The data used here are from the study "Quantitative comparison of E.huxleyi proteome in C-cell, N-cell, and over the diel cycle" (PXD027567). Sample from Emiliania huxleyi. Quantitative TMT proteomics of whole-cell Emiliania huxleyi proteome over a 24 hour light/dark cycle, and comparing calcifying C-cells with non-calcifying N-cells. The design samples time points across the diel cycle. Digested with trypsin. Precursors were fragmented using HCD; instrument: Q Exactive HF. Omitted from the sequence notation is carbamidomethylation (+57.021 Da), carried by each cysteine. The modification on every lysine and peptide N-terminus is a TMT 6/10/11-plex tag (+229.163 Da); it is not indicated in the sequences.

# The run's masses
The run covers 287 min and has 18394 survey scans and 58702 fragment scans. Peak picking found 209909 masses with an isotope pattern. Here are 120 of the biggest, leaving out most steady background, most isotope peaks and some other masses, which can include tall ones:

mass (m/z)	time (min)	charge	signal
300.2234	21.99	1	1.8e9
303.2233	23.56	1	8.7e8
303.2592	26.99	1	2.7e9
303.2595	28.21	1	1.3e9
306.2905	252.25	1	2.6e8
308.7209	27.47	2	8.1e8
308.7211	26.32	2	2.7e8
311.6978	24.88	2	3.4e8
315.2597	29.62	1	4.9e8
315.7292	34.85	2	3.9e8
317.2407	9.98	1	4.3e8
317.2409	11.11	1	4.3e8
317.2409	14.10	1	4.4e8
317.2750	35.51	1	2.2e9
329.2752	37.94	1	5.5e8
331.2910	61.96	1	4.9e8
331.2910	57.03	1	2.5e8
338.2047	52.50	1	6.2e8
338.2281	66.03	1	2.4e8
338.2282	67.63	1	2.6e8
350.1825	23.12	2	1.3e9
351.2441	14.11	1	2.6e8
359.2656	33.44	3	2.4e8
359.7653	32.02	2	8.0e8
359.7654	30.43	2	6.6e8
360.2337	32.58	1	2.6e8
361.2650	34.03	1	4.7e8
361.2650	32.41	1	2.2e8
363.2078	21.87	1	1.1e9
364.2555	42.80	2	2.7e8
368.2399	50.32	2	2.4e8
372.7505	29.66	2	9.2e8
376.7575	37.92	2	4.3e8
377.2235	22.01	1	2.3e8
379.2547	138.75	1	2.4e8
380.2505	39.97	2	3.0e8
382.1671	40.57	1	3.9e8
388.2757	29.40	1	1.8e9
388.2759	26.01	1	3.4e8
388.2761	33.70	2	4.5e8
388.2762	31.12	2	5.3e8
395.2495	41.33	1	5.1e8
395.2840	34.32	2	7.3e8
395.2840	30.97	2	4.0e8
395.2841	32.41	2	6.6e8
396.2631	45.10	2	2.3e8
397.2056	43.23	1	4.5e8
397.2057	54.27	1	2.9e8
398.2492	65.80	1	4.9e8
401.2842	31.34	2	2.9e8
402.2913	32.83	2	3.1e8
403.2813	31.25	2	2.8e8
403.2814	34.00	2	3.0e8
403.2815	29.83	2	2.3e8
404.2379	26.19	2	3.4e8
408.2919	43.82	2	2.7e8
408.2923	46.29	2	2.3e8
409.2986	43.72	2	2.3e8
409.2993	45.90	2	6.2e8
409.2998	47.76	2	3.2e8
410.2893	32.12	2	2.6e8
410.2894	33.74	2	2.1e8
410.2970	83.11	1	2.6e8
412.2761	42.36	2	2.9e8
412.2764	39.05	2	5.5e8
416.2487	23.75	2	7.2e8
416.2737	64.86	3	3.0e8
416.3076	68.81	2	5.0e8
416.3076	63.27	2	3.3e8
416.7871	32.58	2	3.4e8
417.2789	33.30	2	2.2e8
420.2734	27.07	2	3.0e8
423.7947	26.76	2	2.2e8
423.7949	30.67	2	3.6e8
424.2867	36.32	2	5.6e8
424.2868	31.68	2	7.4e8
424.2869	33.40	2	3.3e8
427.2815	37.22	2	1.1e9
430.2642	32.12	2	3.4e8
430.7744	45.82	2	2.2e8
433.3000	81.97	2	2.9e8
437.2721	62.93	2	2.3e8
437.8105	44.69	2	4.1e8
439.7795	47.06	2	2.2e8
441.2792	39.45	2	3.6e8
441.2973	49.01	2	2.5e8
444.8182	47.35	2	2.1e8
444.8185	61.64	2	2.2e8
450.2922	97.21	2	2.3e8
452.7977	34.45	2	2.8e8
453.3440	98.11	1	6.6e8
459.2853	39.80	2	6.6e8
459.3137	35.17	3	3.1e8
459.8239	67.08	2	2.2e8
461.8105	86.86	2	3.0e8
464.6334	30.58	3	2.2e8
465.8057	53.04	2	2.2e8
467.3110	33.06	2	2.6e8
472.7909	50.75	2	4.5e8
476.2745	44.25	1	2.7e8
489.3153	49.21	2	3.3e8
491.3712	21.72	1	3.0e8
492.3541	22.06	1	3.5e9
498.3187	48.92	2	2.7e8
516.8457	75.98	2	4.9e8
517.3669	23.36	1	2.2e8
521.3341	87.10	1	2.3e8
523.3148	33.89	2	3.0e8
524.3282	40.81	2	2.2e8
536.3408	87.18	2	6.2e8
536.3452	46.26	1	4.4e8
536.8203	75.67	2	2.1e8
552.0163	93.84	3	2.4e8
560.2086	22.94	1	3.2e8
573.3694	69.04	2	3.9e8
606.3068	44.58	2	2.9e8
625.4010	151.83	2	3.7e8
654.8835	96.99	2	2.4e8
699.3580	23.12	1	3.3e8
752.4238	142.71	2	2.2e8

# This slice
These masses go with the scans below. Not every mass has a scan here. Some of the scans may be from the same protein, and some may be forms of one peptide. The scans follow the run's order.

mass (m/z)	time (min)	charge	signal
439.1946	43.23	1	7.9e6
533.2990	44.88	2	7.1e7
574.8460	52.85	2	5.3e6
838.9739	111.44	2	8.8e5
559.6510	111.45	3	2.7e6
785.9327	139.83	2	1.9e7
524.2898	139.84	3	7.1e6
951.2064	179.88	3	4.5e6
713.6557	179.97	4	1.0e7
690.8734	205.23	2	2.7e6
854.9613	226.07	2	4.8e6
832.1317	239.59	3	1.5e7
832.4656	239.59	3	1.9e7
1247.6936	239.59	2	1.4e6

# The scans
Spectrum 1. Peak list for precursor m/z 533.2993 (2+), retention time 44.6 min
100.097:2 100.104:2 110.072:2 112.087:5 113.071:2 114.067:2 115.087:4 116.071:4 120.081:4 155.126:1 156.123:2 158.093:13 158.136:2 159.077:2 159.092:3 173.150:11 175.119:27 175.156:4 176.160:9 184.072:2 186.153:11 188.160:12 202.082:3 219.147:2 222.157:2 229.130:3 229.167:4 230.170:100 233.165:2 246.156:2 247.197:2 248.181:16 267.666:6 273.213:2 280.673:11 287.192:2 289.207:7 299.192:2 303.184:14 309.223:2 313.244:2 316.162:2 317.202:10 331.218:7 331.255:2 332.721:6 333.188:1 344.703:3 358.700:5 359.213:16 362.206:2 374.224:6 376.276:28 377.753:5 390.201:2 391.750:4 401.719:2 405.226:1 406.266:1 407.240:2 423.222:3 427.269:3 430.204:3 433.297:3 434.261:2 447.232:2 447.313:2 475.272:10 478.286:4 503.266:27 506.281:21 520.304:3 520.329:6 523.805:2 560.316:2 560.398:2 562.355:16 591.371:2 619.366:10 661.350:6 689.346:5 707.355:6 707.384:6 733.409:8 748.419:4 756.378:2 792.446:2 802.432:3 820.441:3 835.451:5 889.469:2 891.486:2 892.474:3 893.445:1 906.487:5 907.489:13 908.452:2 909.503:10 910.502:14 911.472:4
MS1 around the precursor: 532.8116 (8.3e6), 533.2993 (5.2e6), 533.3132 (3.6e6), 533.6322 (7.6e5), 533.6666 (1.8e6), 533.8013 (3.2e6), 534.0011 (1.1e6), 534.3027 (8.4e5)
Assignment: EFINSAR [firm, 99%]
Source protein: Light harvesting protein (Lhcf4_2, R1DWS2)
Identified fragments:
R-NH3 immonium: 112.087
F immonium: 120.081
y1-NH3: 158.093
y1: 175.119
y2-NH3: 229.130
cleaved tag: 230.170
y2: 246.156
y3-NH3: 316.162
a1: 331.218
y3: 333.188
b1: 359.213
y4-NH3: 430.204
y4: 447.232
a2: 478.286
b2: 506.281
y5: 560.316
a3: 591.371
b3: 619.366
y6: 707.384
b4: 733.409
a5: 792.446
b5-H2O: 802.432
b5: 820.441
b6: 891.486

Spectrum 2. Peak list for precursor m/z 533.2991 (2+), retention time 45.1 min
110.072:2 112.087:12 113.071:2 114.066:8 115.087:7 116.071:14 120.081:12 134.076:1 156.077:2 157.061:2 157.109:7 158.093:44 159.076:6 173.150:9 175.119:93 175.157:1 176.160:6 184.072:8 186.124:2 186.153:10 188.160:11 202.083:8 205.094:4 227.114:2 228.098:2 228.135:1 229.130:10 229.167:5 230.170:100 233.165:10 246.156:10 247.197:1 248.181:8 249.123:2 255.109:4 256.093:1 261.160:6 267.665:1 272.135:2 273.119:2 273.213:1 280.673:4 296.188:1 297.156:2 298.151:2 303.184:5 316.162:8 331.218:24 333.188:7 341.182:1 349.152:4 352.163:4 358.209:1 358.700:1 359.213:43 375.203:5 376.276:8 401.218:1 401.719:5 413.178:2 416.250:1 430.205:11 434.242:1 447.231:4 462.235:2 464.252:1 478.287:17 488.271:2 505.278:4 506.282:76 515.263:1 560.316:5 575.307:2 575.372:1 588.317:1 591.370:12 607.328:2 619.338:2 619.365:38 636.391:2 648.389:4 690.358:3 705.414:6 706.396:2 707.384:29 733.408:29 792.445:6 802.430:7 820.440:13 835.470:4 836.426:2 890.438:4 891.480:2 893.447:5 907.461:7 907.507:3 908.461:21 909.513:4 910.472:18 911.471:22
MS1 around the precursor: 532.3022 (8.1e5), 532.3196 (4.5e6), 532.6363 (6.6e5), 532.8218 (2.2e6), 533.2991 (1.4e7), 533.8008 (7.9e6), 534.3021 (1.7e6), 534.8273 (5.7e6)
Same precursor as scan 1. Shared peaks include that scan's b5, b6, y1, y2, y3, y4, y5 and y6.
Assignment: EFINSAR [firm, 99%]
Source protein: Light harvesting protein (Lhcf4_2, R1DWS2)
Identified fragments:
R-NH3 immonium: 112.087
F immonium: 120.081
y1-H2O: 157.109
y1-NH3: 158.093
int SA: 159.076
y1: 175.119
int NS-H2O: 184.072
int NS: 202.083
int IN: 228.135
y2-NH3: 229.130
cleaved tag: 230.170
int FI-CO: 233.165
y2: 246.156
int NSA-H2O: 255.109
int FI: 261.160
int NSA: 273.119
y3-NH3: 316.162
a1: 331.218
y3: 333.188
b1: 359.213
int FIN: 375.203
y4-NH3: 430.205
y4: 447.231
int FINS: 462.235
a2: 478.287
b2-H2O: 488.271
b2: 506.282
y5: 560.316
a3: 591.370
b3: 619.365
y6-NH3: 690.358
a4: 705.414
y6: 707.384
b4: 733.408
a5: 792.445
b5-H2O: 802.430
b5: 820.440
b6: 891.480

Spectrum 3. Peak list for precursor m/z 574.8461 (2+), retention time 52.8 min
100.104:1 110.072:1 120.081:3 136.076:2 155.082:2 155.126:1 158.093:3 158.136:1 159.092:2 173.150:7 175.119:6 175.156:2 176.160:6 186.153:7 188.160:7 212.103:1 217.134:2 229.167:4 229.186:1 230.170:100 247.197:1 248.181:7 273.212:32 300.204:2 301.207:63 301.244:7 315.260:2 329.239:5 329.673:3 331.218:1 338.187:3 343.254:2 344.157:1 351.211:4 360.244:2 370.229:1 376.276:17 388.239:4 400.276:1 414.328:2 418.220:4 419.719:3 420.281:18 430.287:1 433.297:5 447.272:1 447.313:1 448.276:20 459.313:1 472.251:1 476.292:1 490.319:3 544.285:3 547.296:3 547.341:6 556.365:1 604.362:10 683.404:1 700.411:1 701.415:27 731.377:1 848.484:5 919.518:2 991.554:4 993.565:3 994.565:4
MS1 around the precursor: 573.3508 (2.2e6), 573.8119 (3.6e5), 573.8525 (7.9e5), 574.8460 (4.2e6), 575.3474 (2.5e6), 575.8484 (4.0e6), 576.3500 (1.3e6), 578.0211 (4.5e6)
Assignment: AFPGGGGK [firm, 99%]
Source protein: Light harvesting protein (Lhcf4_2, R1DWS2)
Identified fragments:
F immonium: 120.081
int PG: 155.082
int PGG: 212.103
cleaved tag: 230.170
a1: 273.212
b1: 301.207
y6++: 351.211
y1: 376.276
a2: 420.281
y2: 433.297
b2: 448.276
y3: 490.319
y4: 547.341
y5: 604.362
y6: 701.415
y7: 848.484

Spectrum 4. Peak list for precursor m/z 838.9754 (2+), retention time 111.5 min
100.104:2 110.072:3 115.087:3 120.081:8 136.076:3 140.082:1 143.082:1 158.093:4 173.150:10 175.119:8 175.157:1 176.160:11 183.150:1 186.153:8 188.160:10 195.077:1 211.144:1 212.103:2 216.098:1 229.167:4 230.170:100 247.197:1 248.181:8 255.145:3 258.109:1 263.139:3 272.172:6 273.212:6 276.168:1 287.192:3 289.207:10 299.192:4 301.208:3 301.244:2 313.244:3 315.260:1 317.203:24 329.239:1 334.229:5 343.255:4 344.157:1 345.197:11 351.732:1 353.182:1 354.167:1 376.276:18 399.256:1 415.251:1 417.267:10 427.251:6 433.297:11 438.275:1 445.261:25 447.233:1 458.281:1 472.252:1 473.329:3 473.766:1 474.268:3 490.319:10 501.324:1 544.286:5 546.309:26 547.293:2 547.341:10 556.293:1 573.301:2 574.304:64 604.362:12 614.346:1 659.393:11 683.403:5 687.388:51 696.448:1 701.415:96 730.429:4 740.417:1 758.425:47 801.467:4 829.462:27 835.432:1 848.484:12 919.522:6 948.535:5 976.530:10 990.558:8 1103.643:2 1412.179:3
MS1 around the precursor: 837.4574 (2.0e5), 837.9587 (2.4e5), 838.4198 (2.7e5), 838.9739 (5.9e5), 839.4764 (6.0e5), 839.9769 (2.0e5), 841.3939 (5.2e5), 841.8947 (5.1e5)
Against scan 3, the neutral mass is about 528.26 Da heavier. Shared peaks include scan 3's y1, y2, y3, y4, y5, y6 and y7. Shifted by that mass: scan 3's b1 to 829.462 (b6 here), b2 to 976.530 (b7 here).
Assignment: SQELAAFPGGGGK [firm, 99%]
Source protein: Light harvesting protein (Lhcf4_2, R1DWS2)
Identified fragments:
int AA-CO: 115.087
F immonium: 120.081
int AA: 143.082
int PGG: 212.103
cleaved tag: 230.170
int QE: 258.109
a1: 289.207
b1: 317.203
y1: 376.276
a2: 417.267
b2-H2O: 427.251
y2: 433.297
b2: 445.261
y3: 490.319
a3: 546.309
y4: 547.341
b3-H2O: 556.293
b3: 574.304
y5: 604.362
a4: 659.393
b4: 687.388
y6: 701.415
a5: 730.429
b5-H2O: 740.417
b5: 758.425
a6: 801.467
b6: 829.462
y7: 848.484
y8: 919.522
a7: 948.535
b7: 976.530
y9: 990.558
y10: 1103.643

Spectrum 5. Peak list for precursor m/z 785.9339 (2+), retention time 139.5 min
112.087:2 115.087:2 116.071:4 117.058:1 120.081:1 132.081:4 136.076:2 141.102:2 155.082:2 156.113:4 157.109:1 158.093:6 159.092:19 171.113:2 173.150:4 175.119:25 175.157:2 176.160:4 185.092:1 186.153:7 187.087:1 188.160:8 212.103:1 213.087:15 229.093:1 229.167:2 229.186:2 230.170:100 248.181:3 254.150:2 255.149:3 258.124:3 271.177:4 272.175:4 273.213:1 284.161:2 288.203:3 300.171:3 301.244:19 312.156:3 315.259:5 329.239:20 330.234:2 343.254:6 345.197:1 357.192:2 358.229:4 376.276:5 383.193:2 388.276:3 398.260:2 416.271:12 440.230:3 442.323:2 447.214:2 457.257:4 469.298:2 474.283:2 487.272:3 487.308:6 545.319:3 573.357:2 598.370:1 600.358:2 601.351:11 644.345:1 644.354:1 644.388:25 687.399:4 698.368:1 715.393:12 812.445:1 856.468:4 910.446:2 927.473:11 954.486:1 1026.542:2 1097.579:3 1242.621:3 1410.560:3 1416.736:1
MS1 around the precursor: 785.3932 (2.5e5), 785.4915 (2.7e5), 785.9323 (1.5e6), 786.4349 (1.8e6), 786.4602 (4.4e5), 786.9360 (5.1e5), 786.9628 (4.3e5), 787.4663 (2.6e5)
Assignment: VSANNPDVAWLR [firm, 99%]
Source protein: Light harvesting protein (Lhcf4_2, R1DWS2)
Identified fragments:
R-NH3 immonium: 112.087
y1-H2O: 157.109
y1-NH3: 158.093
W immonium: 159.092
int VA: 171.113
y1: 175.119
int PD-CO: 185.092
int NP: 212.103
int PD: 213.087
int NN: 229.093
cleaved tag: 230.170
int AW: 258.124
y2-NH3: 271.177
int WL-CO: 272.175
y2: 288.203
int WL: 300.171
a1: 301.244
int PDV: 312.156
b1: 329.239
int VAW: 357.192
int PDVA: 383.193
a2: 388.276
b2-H2O: 398.260
b2: 416.271
y3-NH3: 457.257
b3-H2O: 469.298
y3: 474.283
b3: 487.308
y4: 545.319
a4: 573.357
b4: 601.351
y5: 644.388
a5: 687.399
b5-NH3: 698.368
b5: 715.393
b6: 812.445
y7: 856.468
b7-NH3: 910.446
b7: 927.473
b8: 1026.542
b9: 1097.579
y11: 1242.621

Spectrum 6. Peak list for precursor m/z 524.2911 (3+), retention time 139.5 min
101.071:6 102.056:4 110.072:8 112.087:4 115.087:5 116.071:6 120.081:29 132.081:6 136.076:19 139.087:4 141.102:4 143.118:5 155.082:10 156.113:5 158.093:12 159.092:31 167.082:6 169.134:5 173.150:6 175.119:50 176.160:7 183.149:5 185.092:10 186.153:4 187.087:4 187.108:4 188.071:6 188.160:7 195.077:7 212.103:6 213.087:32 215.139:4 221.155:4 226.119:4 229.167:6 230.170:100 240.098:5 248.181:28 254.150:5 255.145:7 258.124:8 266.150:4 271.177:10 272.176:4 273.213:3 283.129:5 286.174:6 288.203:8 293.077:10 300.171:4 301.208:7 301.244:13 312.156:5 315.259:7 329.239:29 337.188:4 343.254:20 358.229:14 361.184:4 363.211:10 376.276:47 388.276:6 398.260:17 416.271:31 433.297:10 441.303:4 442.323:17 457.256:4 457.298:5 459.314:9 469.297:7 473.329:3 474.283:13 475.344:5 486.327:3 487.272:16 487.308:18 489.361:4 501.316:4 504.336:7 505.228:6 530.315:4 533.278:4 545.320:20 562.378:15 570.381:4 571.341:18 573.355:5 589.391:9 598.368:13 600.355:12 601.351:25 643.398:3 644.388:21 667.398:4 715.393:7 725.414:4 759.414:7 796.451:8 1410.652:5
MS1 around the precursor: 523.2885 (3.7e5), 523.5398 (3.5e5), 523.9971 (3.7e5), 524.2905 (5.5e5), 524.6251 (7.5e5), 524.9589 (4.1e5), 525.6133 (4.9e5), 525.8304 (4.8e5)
The same neutral mass as scan 5, at another charge and at about the same time. The peaks in common include scan 5's b3, b4, b5, y1, y2, y3, y4 and y5.
Assignment: VSANNPDVAWLR [firm, 99%]
Source protein: Light harvesting protein (Lhcf4_2, R1DWS2)
Identified fragments:
R-NH3 immonium: 112.087
y1-NH3: 158.093
W immonium: 159.092
y1: 175.119
cleaved tag: 230.170
y2-NH3: 271.177
y2: 288.203
a1: 301.244
int PDV: 312.156
b1: 329.239
a2: 388.276
b2-H2O: 398.260
b2: 416.271
y3-NH3: 457.256
a3: 459.314
b3-H2O: 469.297
y3: 474.283
b3: 487.308
y4: 545.320
a4: 573.355
b4: 601.351
y5: 644.388
b5: 715.393
y6: 759.414

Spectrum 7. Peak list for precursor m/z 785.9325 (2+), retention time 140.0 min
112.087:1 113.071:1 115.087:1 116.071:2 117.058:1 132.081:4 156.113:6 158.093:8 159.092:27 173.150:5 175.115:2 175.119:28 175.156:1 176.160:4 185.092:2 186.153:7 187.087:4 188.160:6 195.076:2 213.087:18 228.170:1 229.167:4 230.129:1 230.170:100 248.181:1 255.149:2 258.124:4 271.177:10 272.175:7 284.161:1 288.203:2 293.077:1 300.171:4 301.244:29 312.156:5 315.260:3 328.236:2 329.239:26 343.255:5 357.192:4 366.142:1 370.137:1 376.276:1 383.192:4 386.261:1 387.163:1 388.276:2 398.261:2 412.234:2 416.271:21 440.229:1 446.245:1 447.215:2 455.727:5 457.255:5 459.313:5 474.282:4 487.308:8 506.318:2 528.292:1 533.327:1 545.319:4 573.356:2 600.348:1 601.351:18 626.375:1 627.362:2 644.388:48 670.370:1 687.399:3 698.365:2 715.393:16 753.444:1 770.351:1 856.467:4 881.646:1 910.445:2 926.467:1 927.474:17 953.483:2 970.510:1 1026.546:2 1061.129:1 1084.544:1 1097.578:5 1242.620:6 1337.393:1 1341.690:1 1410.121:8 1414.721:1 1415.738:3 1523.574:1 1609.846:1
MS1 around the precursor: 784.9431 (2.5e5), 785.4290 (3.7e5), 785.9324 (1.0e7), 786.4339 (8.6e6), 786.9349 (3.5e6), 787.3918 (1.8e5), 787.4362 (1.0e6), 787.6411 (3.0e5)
Same neutral mass as scan 6, in a different charge state. The peaks in common include that scan's b3, b4, b5, y1, y2, y3, y4 and y5.
Assignment: VSANNPDVAWLR [firm, 99%]
Source protein: Light harvesting protein (Lhcf4_2, R1DWS2)
Identified fragments:
R-NH3 immonium: 112.087
y1-NH3: 158.093
W immonium: 159.092
y1: 175.119
int PD-CO: 185.092
int PD: 213.087
int AW-CO: 230.129
cleaved tag: 230.170
int AW: 258.124
y2-NH3: 271.177
int WL-CO: 272.175
y2: 288.203
int WL: 300.171
a1: 301.244
int PDV: 312.156
b1: 329.239
int VAW: 357.192
int PDVA: 383.192
int SANN: 387.163
a2: 388.276
b2-H2O: 398.261
b2: 416.271
y3-NH3: 457.255
a3: 459.313
y3: 474.282
b3: 487.308
y4-NH3: 528.292
y4: 545.319
a4: 573.356
b4: 601.351
y5-NH3: 627.362
y5: 644.388
a5: 687.399
b5-NH3: 698.365
b5: 715.393
y7: 856.467
b7-NH3: 910.445
b7: 927.474
y8-NH3: 953.483
y8: 970.510
b8: 1026.546
y9: 1084.544
b9: 1097.578
y11: 1242.620

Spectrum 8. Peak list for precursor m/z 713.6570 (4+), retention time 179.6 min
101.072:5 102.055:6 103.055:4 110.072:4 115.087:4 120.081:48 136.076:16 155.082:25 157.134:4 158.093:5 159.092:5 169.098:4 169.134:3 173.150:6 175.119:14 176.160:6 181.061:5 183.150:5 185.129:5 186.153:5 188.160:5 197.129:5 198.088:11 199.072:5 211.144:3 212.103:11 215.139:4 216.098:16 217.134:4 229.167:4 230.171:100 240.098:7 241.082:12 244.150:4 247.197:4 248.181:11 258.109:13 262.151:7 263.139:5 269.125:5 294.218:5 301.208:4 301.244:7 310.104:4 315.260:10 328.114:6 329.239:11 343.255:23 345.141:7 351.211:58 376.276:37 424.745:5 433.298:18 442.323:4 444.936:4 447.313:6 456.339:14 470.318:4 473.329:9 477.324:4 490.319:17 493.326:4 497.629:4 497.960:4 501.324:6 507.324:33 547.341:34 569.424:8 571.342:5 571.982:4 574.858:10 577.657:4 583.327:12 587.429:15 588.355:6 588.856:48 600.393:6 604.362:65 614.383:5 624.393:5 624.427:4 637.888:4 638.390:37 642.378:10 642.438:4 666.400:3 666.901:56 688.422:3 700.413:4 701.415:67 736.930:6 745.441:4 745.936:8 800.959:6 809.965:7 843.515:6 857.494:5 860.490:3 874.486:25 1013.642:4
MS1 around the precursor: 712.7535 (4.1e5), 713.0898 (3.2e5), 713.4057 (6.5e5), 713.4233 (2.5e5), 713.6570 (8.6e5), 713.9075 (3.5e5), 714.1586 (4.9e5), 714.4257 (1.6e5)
Assignment: KPLSEYVGASQELAAFPGGGGK with an M+1 precursor [firm, 99%]
Source protein: Light harvesting protein (Lhcf4_2, R1DWS2)
Identified fragments:
Q immonium: 101.072
E immonium: 102.055
F immonium: 120.081
Y immonium: 136.076
int PG: 155.082
int LA-CO: 157.134
int PL-CO: 183.150
int LA: 185.129
int SQ-H2O: 198.088
int PL: 211.144
int PGG: 212.103
int SQ: 216.098
cleaved tag: 230.171
int QE-H2O: 240.098
int QE: 258.109
int YV: 263.139
int PGGG: 269.125
b1++: 294.218
int SQE: 345.141
y6++: 351.211
y1: 376.276
y7++: 424.745
y2: 433.298
y3: 490.319
b5++: 507.324
y4: 547.341
b1: 587.429
b6++: 588.856
y5: 604.362
b7++: 638.390
b8++: 666.901
y6: 701.415
b10-H2O++: 736.930
b10++: 745.936
b11-H2O++: 800.959
b11++: 809.965
b12++: 874.486
b5: 1013.642

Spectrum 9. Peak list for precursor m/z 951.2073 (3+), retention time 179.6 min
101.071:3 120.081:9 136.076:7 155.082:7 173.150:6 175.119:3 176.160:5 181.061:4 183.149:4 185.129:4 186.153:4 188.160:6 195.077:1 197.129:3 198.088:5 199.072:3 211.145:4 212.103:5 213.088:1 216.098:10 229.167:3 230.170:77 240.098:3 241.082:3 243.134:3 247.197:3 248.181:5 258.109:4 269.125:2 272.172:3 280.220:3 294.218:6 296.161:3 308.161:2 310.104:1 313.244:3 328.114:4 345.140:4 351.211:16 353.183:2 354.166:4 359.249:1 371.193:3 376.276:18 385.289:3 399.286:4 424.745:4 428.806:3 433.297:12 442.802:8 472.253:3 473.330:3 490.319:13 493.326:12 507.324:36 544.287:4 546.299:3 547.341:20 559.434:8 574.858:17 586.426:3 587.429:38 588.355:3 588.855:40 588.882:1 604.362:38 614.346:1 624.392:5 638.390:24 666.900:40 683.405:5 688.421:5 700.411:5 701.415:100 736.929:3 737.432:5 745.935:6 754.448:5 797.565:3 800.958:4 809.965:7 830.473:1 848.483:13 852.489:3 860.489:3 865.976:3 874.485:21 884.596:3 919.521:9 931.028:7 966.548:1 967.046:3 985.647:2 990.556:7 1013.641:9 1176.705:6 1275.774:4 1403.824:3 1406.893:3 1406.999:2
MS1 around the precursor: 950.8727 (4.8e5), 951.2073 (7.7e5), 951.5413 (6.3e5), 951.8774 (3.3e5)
Assignment: KPLSEYVGASQELAAFPGGGGK with an M+1 precursor [firm, 99%]
Source protein: Light harvesting protein (Lhcf4_2, R1DWS2)
Identified fragments:
Q immonium: 101.071
F immonium: 120.081
Y immonium: 136.076
int PG: 155.082
int PL-CO: 183.149
int LA: 185.129
int SQ-H2O: 198.088
int PL: 211.145
int PGG: 212.103
int SQ: 216.098
cleaved tag: 230.170
int QE-H2O: 240.098
int EL: 243.134
int QE: 258.109
int PGGG: 269.125
b1++: 294.218
int SQE: 345.140
y6++: 351.211
int QEL-H2O: 353.183
y1-NH3: 359.249
int QEL: 371.193
y1: 376.276
b3++: 399.286
y7++: 424.745
y2: 433.297
b4++: 442.802
y3: 490.319
b5++: 507.324
y4: 547.341
a1: 559.434
b1: 587.429
b6++: 588.855
y5: 604.362
b7++: 638.390
b8++: 666.900
y6: 701.415
b10-H2O++: 736.929
b10-H2O++ M+1: 737.432
b10++: 745.935
b3: 797.565
b11-H2O++: 800.958
b11++: 809.965
y7: 848.483
b12-NH3++: 865.976
b12++: 874.485
b4: 884.596
y8: 919.521
b13++: 931.028
b14++: 966.548
b14++ M+1: 967.046
a5: 985.647
y9: 990.556
b5: 1013.641
b6: 1176.705
b7: 1275.774
b9: 1403.824

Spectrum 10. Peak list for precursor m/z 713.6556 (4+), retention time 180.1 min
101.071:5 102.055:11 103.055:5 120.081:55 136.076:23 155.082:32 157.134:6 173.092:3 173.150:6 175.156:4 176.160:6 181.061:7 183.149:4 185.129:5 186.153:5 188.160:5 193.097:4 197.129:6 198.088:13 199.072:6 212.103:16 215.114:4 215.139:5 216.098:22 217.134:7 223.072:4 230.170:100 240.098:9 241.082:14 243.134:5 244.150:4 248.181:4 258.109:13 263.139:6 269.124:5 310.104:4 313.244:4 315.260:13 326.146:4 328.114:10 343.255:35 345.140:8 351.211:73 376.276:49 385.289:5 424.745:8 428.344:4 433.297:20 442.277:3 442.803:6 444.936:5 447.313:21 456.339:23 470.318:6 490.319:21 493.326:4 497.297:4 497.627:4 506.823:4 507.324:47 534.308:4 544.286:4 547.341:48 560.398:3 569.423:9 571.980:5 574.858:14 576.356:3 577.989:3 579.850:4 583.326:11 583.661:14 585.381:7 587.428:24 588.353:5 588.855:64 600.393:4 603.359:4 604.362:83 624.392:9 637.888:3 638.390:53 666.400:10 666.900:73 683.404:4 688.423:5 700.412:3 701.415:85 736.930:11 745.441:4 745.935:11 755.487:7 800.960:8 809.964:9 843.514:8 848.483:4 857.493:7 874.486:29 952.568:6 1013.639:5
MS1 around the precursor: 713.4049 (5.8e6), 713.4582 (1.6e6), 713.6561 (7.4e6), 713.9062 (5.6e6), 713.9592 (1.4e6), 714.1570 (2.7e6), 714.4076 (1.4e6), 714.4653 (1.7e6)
Assignment: KPLSEYVGASQELAAFPGGGGK with an M+1 precursor [firm, 99%]
Source protein: Light harvesting protein (Lhcf4_2, R1DWS2)
Identified fragments:
Q immonium: 101.071
E immonium: 102.055
F immonium: 120.081
Y immonium: 136.076
int PG: 155.082
int LA-CO: 157.134
int LA: 185.129
int SQ-H2O: 198.088
int PGG: 212.103
int EL-CO: 215.139
int SQ: 216.098
cleaved tag: 230.170
int QE-H2O: 240.098
int EL: 243.134
int QE: 258.109
int YV: 263.139
int PGGG: 269.124
int PGGGG: 326.146
int SQE: 345.140
y6++: 351.211
y1: 376.276
y7++: 424.745
y2: 433.297
b4++: 442.803
y3: 490.319
b5++: 507.324
y4: 547.341
b6-H2O++: 579.850
b1: 587.428
b6++: 588.855
y5: 604.362
b7++: 638.390
b8++: 666.900
y6: 701.415
b10-H2O++: 736.930
b10++: 745.935
b11-H2O++: 800.960
b11++: 809.964
y7: 848.483
b12++: 874.486
b5: 1013.639

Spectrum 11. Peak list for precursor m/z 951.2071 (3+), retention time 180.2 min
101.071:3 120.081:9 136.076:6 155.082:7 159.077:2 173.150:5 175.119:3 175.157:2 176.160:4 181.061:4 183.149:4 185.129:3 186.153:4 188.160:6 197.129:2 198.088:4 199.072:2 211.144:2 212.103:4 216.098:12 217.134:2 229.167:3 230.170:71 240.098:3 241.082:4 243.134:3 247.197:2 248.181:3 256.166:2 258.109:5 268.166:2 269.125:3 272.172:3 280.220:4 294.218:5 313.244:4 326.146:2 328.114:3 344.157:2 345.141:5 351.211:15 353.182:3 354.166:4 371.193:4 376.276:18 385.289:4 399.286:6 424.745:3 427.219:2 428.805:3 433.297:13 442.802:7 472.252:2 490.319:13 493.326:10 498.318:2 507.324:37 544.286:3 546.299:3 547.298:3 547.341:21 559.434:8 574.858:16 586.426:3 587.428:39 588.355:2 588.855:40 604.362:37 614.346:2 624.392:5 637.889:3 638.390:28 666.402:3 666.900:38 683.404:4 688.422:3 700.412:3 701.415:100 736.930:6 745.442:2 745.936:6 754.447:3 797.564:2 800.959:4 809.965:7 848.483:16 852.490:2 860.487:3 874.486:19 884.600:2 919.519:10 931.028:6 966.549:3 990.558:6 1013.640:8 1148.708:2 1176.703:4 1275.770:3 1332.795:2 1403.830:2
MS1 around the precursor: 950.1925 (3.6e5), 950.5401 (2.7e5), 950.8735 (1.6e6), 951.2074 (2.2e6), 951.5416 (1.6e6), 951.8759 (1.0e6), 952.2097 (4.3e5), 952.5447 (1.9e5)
Assignment: KPLSEYVGASQELAAFPGGGGK with an M+1 precursor [firm, 99%]
Source protein: Light harvesting protein (Lhcf4_2, R1DWS2)
Identified fragments:
Q immonium: 101.071
F immonium: 120.081
Y immonium: 136.076
int PG: 155.082
int AS: 159.077
int PL-CO: 183.149
int LA: 185.129
int SQ-H2O: 198.088
int PL: 211.144
int PGG: 212.103
int SQ: 216.098
cleaved tag: 230.170
int QE-H2O: 240.098
int EL: 243.134
int LAA: 256.166
int QE: 258.109
int PGGG: 269.125
b1++: 294.218
int PGGGG: 326.146
int GASQ: 344.157
int SQE: 345.141
y6++: 351.211
int QEL-H2O: 353.182
int QEL: 371.193
y1: 376.276
b3++: 399.286
y7++: 424.745
int PLSE: 427.219
y2: 433.297
b4++: 442.802
y3: 490.319
b5-H2O++: 498.318
b5++: 507.324
y4: 547.341
a1: 559.434
b1: 587.428
b6++: 588.855
y5: 604.362
b7++: 638.390
b8++: 666.900
y6: 701.415
b10-H2O++: 736.930
b10++: 745.936
b3: 797.564
b11-H2O++: 800.959
b11++: 809.965
y7: 848.483
b12++: 874.486
b4: 884.600
y8: 919.519
b13++: 931.028
b14++: 966.549
y9: 990.558
b5: 1013.640
a6: 1148.708
b6: 1176.703
b7: 1275.770
b8: 1332.795
b9: 1403.830

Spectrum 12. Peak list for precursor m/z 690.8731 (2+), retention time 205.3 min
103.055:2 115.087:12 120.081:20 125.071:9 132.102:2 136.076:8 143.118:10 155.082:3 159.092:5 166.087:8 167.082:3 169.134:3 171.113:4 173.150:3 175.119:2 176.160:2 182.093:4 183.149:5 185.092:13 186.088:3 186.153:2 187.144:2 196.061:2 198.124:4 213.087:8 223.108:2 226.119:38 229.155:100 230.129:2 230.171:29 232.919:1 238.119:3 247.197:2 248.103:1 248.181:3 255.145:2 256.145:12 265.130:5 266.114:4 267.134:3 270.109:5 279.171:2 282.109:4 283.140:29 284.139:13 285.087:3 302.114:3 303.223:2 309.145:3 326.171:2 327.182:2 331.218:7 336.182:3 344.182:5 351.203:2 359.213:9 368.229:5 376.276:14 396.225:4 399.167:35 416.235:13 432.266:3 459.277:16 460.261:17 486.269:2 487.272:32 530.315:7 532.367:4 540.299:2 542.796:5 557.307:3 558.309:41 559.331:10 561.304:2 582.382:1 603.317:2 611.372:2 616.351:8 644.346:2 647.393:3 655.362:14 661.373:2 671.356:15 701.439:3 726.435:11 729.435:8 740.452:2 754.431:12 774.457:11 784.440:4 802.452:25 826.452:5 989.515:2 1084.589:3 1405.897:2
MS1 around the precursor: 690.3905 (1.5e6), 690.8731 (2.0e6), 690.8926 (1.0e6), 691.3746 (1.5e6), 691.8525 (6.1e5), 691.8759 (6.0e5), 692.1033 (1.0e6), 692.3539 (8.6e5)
Assignment: EGAAPVPWDPL [firm, 99%]
Source protein: Light harvesting protein (Lhcf4_2, R1DWS2)
Identified fragments:
y1: 132.102
W immonium: 159.092
y2: 229.155
cleaved tag: 230.171
y3-H2O: 326.171
a1: 331.218
y3: 344.182
b1: 359.213
int PWD: 399.167
b2: 416.235
a3: 459.277
b3: 487.272
a4: 530.315
b4-H2O: 540.299
b4: 558.309
b5: 655.362
a6: 726.435
b6: 754.431

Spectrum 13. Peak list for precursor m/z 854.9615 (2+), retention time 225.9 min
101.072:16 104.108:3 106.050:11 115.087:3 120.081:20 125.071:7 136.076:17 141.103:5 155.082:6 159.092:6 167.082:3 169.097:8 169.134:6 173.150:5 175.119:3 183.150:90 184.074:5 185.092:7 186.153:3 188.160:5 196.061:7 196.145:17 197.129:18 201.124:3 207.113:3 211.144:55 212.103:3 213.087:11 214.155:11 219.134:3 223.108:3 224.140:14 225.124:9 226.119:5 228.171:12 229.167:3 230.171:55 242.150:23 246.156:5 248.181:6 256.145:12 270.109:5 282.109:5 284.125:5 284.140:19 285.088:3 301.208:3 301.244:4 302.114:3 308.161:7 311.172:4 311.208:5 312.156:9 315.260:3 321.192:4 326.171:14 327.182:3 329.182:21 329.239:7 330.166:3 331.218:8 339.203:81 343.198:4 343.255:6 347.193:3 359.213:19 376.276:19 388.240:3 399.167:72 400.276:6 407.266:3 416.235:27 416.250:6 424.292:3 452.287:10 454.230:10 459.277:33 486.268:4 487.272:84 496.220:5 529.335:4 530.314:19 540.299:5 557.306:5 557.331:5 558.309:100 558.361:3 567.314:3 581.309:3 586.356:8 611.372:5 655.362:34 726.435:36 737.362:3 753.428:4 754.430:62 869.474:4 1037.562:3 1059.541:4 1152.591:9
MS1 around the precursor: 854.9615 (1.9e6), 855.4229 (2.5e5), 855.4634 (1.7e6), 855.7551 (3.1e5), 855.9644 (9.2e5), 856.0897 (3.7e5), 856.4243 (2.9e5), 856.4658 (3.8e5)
Against scan 12, the neutral mass is about 328.18 Da heavier. The peaks in common include scan 12's b1, b2, b3, b4, b5 and b6. Shifted by that mass: scan 12's y2 to 557.331 (y5 here).
Assignment: EGAAPVPWDPLQLS [firm, 99%]
Source protein: Light harvesting protein (Lhcf4_2, R1DWS2)
Identified fragments:
Q immonium: 101.072
y1: 106.050
W immonium: 159.092
y2-H2O: 201.124
y2: 219.134
cleaved tag: 230.171
int DPL: 326.171
y3-H2O: 329.182
y3-NH3: 330.166
a1: 331.218
int PLQ: 339.203
y3: 347.193
b1: 359.213
a2: 388.240
int PWD: 399.167
b2: 416.235
int PLQL: 452.287
int DPLQ: 454.230
a3: 459.277
b3: 487.272
int PWDP: 496.220
a4: 530.314
b4-H2O: 540.299
y5: 557.331
b4: 558.309
b5: 655.362
a6: 726.435
int PWDPLQ: 737.362
b6: 754.430
b8: 1037.562
b9: 1152.591

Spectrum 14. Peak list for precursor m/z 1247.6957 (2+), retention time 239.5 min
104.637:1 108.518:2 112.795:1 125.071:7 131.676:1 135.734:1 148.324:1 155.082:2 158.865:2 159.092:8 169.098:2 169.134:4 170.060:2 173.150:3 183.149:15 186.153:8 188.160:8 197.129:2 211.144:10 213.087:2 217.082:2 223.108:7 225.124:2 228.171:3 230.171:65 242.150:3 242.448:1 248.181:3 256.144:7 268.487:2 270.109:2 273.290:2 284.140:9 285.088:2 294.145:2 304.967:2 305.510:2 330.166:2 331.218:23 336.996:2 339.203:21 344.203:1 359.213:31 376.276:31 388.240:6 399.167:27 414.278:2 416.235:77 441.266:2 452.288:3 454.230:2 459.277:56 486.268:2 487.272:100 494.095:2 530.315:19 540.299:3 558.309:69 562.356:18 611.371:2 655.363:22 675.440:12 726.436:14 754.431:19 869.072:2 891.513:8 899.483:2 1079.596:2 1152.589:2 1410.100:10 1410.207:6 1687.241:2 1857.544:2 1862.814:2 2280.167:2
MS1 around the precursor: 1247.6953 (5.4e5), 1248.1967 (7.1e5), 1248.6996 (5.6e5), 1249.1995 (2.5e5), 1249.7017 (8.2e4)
Against scan 13, the neutral mass is about 785.47 Da heavier. Recurring here: scan 13's b1, b2, b3, b4, b5, b6 and b9. Moved by the same mass: that scan's y1 to 891.513 (y5 here).
Assignment: EGAAPVPWDPLQLSELWK [firm, 99%]
Source protein: Light harvesting protein (Lhcf4_2, R1DWS2)
Identified fragments:
W immonium: 159.092
int AP: 169.098
int PV-CO: 169.134
int PL-CO: 183.149
int PV: 197.129
int PL: 211.144
int DP: 213.087
int SE: 217.082
cleaved tag: 230.171
int LQ: 242.150
int PW-CO: 256.144
int PW: 284.140
int LSE: 330.166
a1: 331.218
int PLQ: 339.203
b1: 359.213
y1: 376.276
a2: 388.240
int PWD: 399.167
b2: 416.235
int PLQL: 452.288
int DPLQ: 454.230
a3: 459.277
b3: 487.272
a4: 530.315
b4-H2O: 540.299
b4: 558.309
y2: 562.356
b5: 655.363
y3: 675.440
a6: 726.436
b6: 754.431
y5: 891.513
b9: 1152.589

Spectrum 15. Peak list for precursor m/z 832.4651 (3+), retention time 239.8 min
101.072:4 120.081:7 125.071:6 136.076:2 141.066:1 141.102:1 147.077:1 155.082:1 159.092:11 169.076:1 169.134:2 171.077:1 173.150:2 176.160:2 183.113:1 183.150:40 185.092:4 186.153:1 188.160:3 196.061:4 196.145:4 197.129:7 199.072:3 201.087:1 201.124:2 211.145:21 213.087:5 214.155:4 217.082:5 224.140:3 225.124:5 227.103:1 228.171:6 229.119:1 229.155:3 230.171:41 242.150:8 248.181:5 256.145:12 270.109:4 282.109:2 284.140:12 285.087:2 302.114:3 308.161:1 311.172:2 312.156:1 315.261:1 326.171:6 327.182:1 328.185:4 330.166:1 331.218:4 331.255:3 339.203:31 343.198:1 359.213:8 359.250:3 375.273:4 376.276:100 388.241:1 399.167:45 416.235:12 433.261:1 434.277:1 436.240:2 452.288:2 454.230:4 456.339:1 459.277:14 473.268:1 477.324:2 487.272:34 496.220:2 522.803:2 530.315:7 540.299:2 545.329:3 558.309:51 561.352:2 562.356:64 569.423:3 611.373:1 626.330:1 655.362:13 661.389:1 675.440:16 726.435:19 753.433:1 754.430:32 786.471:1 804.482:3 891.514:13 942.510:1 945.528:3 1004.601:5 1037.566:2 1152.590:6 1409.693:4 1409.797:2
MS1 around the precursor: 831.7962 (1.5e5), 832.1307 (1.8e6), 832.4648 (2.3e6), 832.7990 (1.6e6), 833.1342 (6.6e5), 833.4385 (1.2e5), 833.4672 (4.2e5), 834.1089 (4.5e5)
Assignment: EGAAPVPWDPLQLSELWK with an M+1 precursor [firm, 99%]
Source protein: Light harvesting protein (Lhcf4_2, R1DWS2)
Identified fragments:
Q immonium: 101.072
W immonium: 159.092
int PV-CO: 169.134
int LS-H2O: 183.113
int PL-CO: 183.150
int DP-CO: 185.092
int PV: 197.129
int SE-H2O: 199.072
int LS: 201.124
int PL: 211.145
int DP: 213.087
int LQ-CO: 214.155
int SE: 217.082
cleaved tag: 230.171
int LQ: 242.150
int PW-CO: 256.145
int PW: 284.140
int WD: 302.114
int LSE-H2O: 312.156
int DPL: 326.171
int LSE: 330.166
a1: 331.218
int PLQ: 339.203
b1: 359.213
y1-NH3: 359.250
y1: 376.276
a2: 388.241
int PWD: 399.167
b2: 416.235
int PLQL: 452.288
int DPLQ: 454.230
a3: 459.277
b3: 487.272
int PWDP: 496.220
a4: 530.315
b4-H2O: 540.299
y2-NH3: 545.329
b4: 558.309
y2: 562.356
b5: 655.362
y3: 675.440
a6: 726.435
b6: 754.430
y4-H2O: 786.471
y4: 804.482
y5: 891.514
y6: 1004.601
b8: 1037.566
b9: 1152.590

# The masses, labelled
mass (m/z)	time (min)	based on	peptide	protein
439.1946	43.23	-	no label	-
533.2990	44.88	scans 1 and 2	EFINSAR	Light harvesting protein (R1DWS2)
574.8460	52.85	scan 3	AFPGGGGK	Light harvesting protein (R1DWS2)
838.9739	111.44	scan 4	SQELAAFPGGGGK	Light harvesting protein (R1DWS2)
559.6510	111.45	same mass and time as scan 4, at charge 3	SQELAAFPGGGGK	Light harvesting protein (R1DWS2)
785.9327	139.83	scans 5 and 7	VSANNPDVAWLR	Light harvesting protein (R1DWS2)
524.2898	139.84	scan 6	VSANNPDVAWLR	Light harvesting protein (R1DWS2)
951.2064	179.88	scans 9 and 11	KPLSEYVGASQELAAFPGGGGK with an M+1 precursor	Light harvesting protein (R1DWS2)
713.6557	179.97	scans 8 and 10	KPLSEYVGASQELAAFPGGGGK with an M+1 precursor	Light harvesting protein (R1DWS2)
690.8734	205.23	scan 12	EGAAPVPWDPL	Light harvesting protein (R1DWS2)
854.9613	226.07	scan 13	EGAAPVPWDPLQLS	Light harvesting protein (R1DWS2)
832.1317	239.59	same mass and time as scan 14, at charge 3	EGAAPVPWDPLQLSELWK	Light harvesting protein (R1DWS2)
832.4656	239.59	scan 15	EGAAPVPWDPLQLSELWK with an M+1 precursor	Light harvesting protein (R1DWS2)
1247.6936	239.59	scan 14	EGAAPVPWDPLQLSELWK	Light harvesting protein (R1DWS2)

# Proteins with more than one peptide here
- Scans 1, 2, 3, 4, 5, 6, 7, 8, 9, 10, 11, 12, 13, 14 and 15: 8 peptides of Light harvesting protein (Lhcf4_2, R1DWS2). These scans cover residues 45-103 of its 239 residues.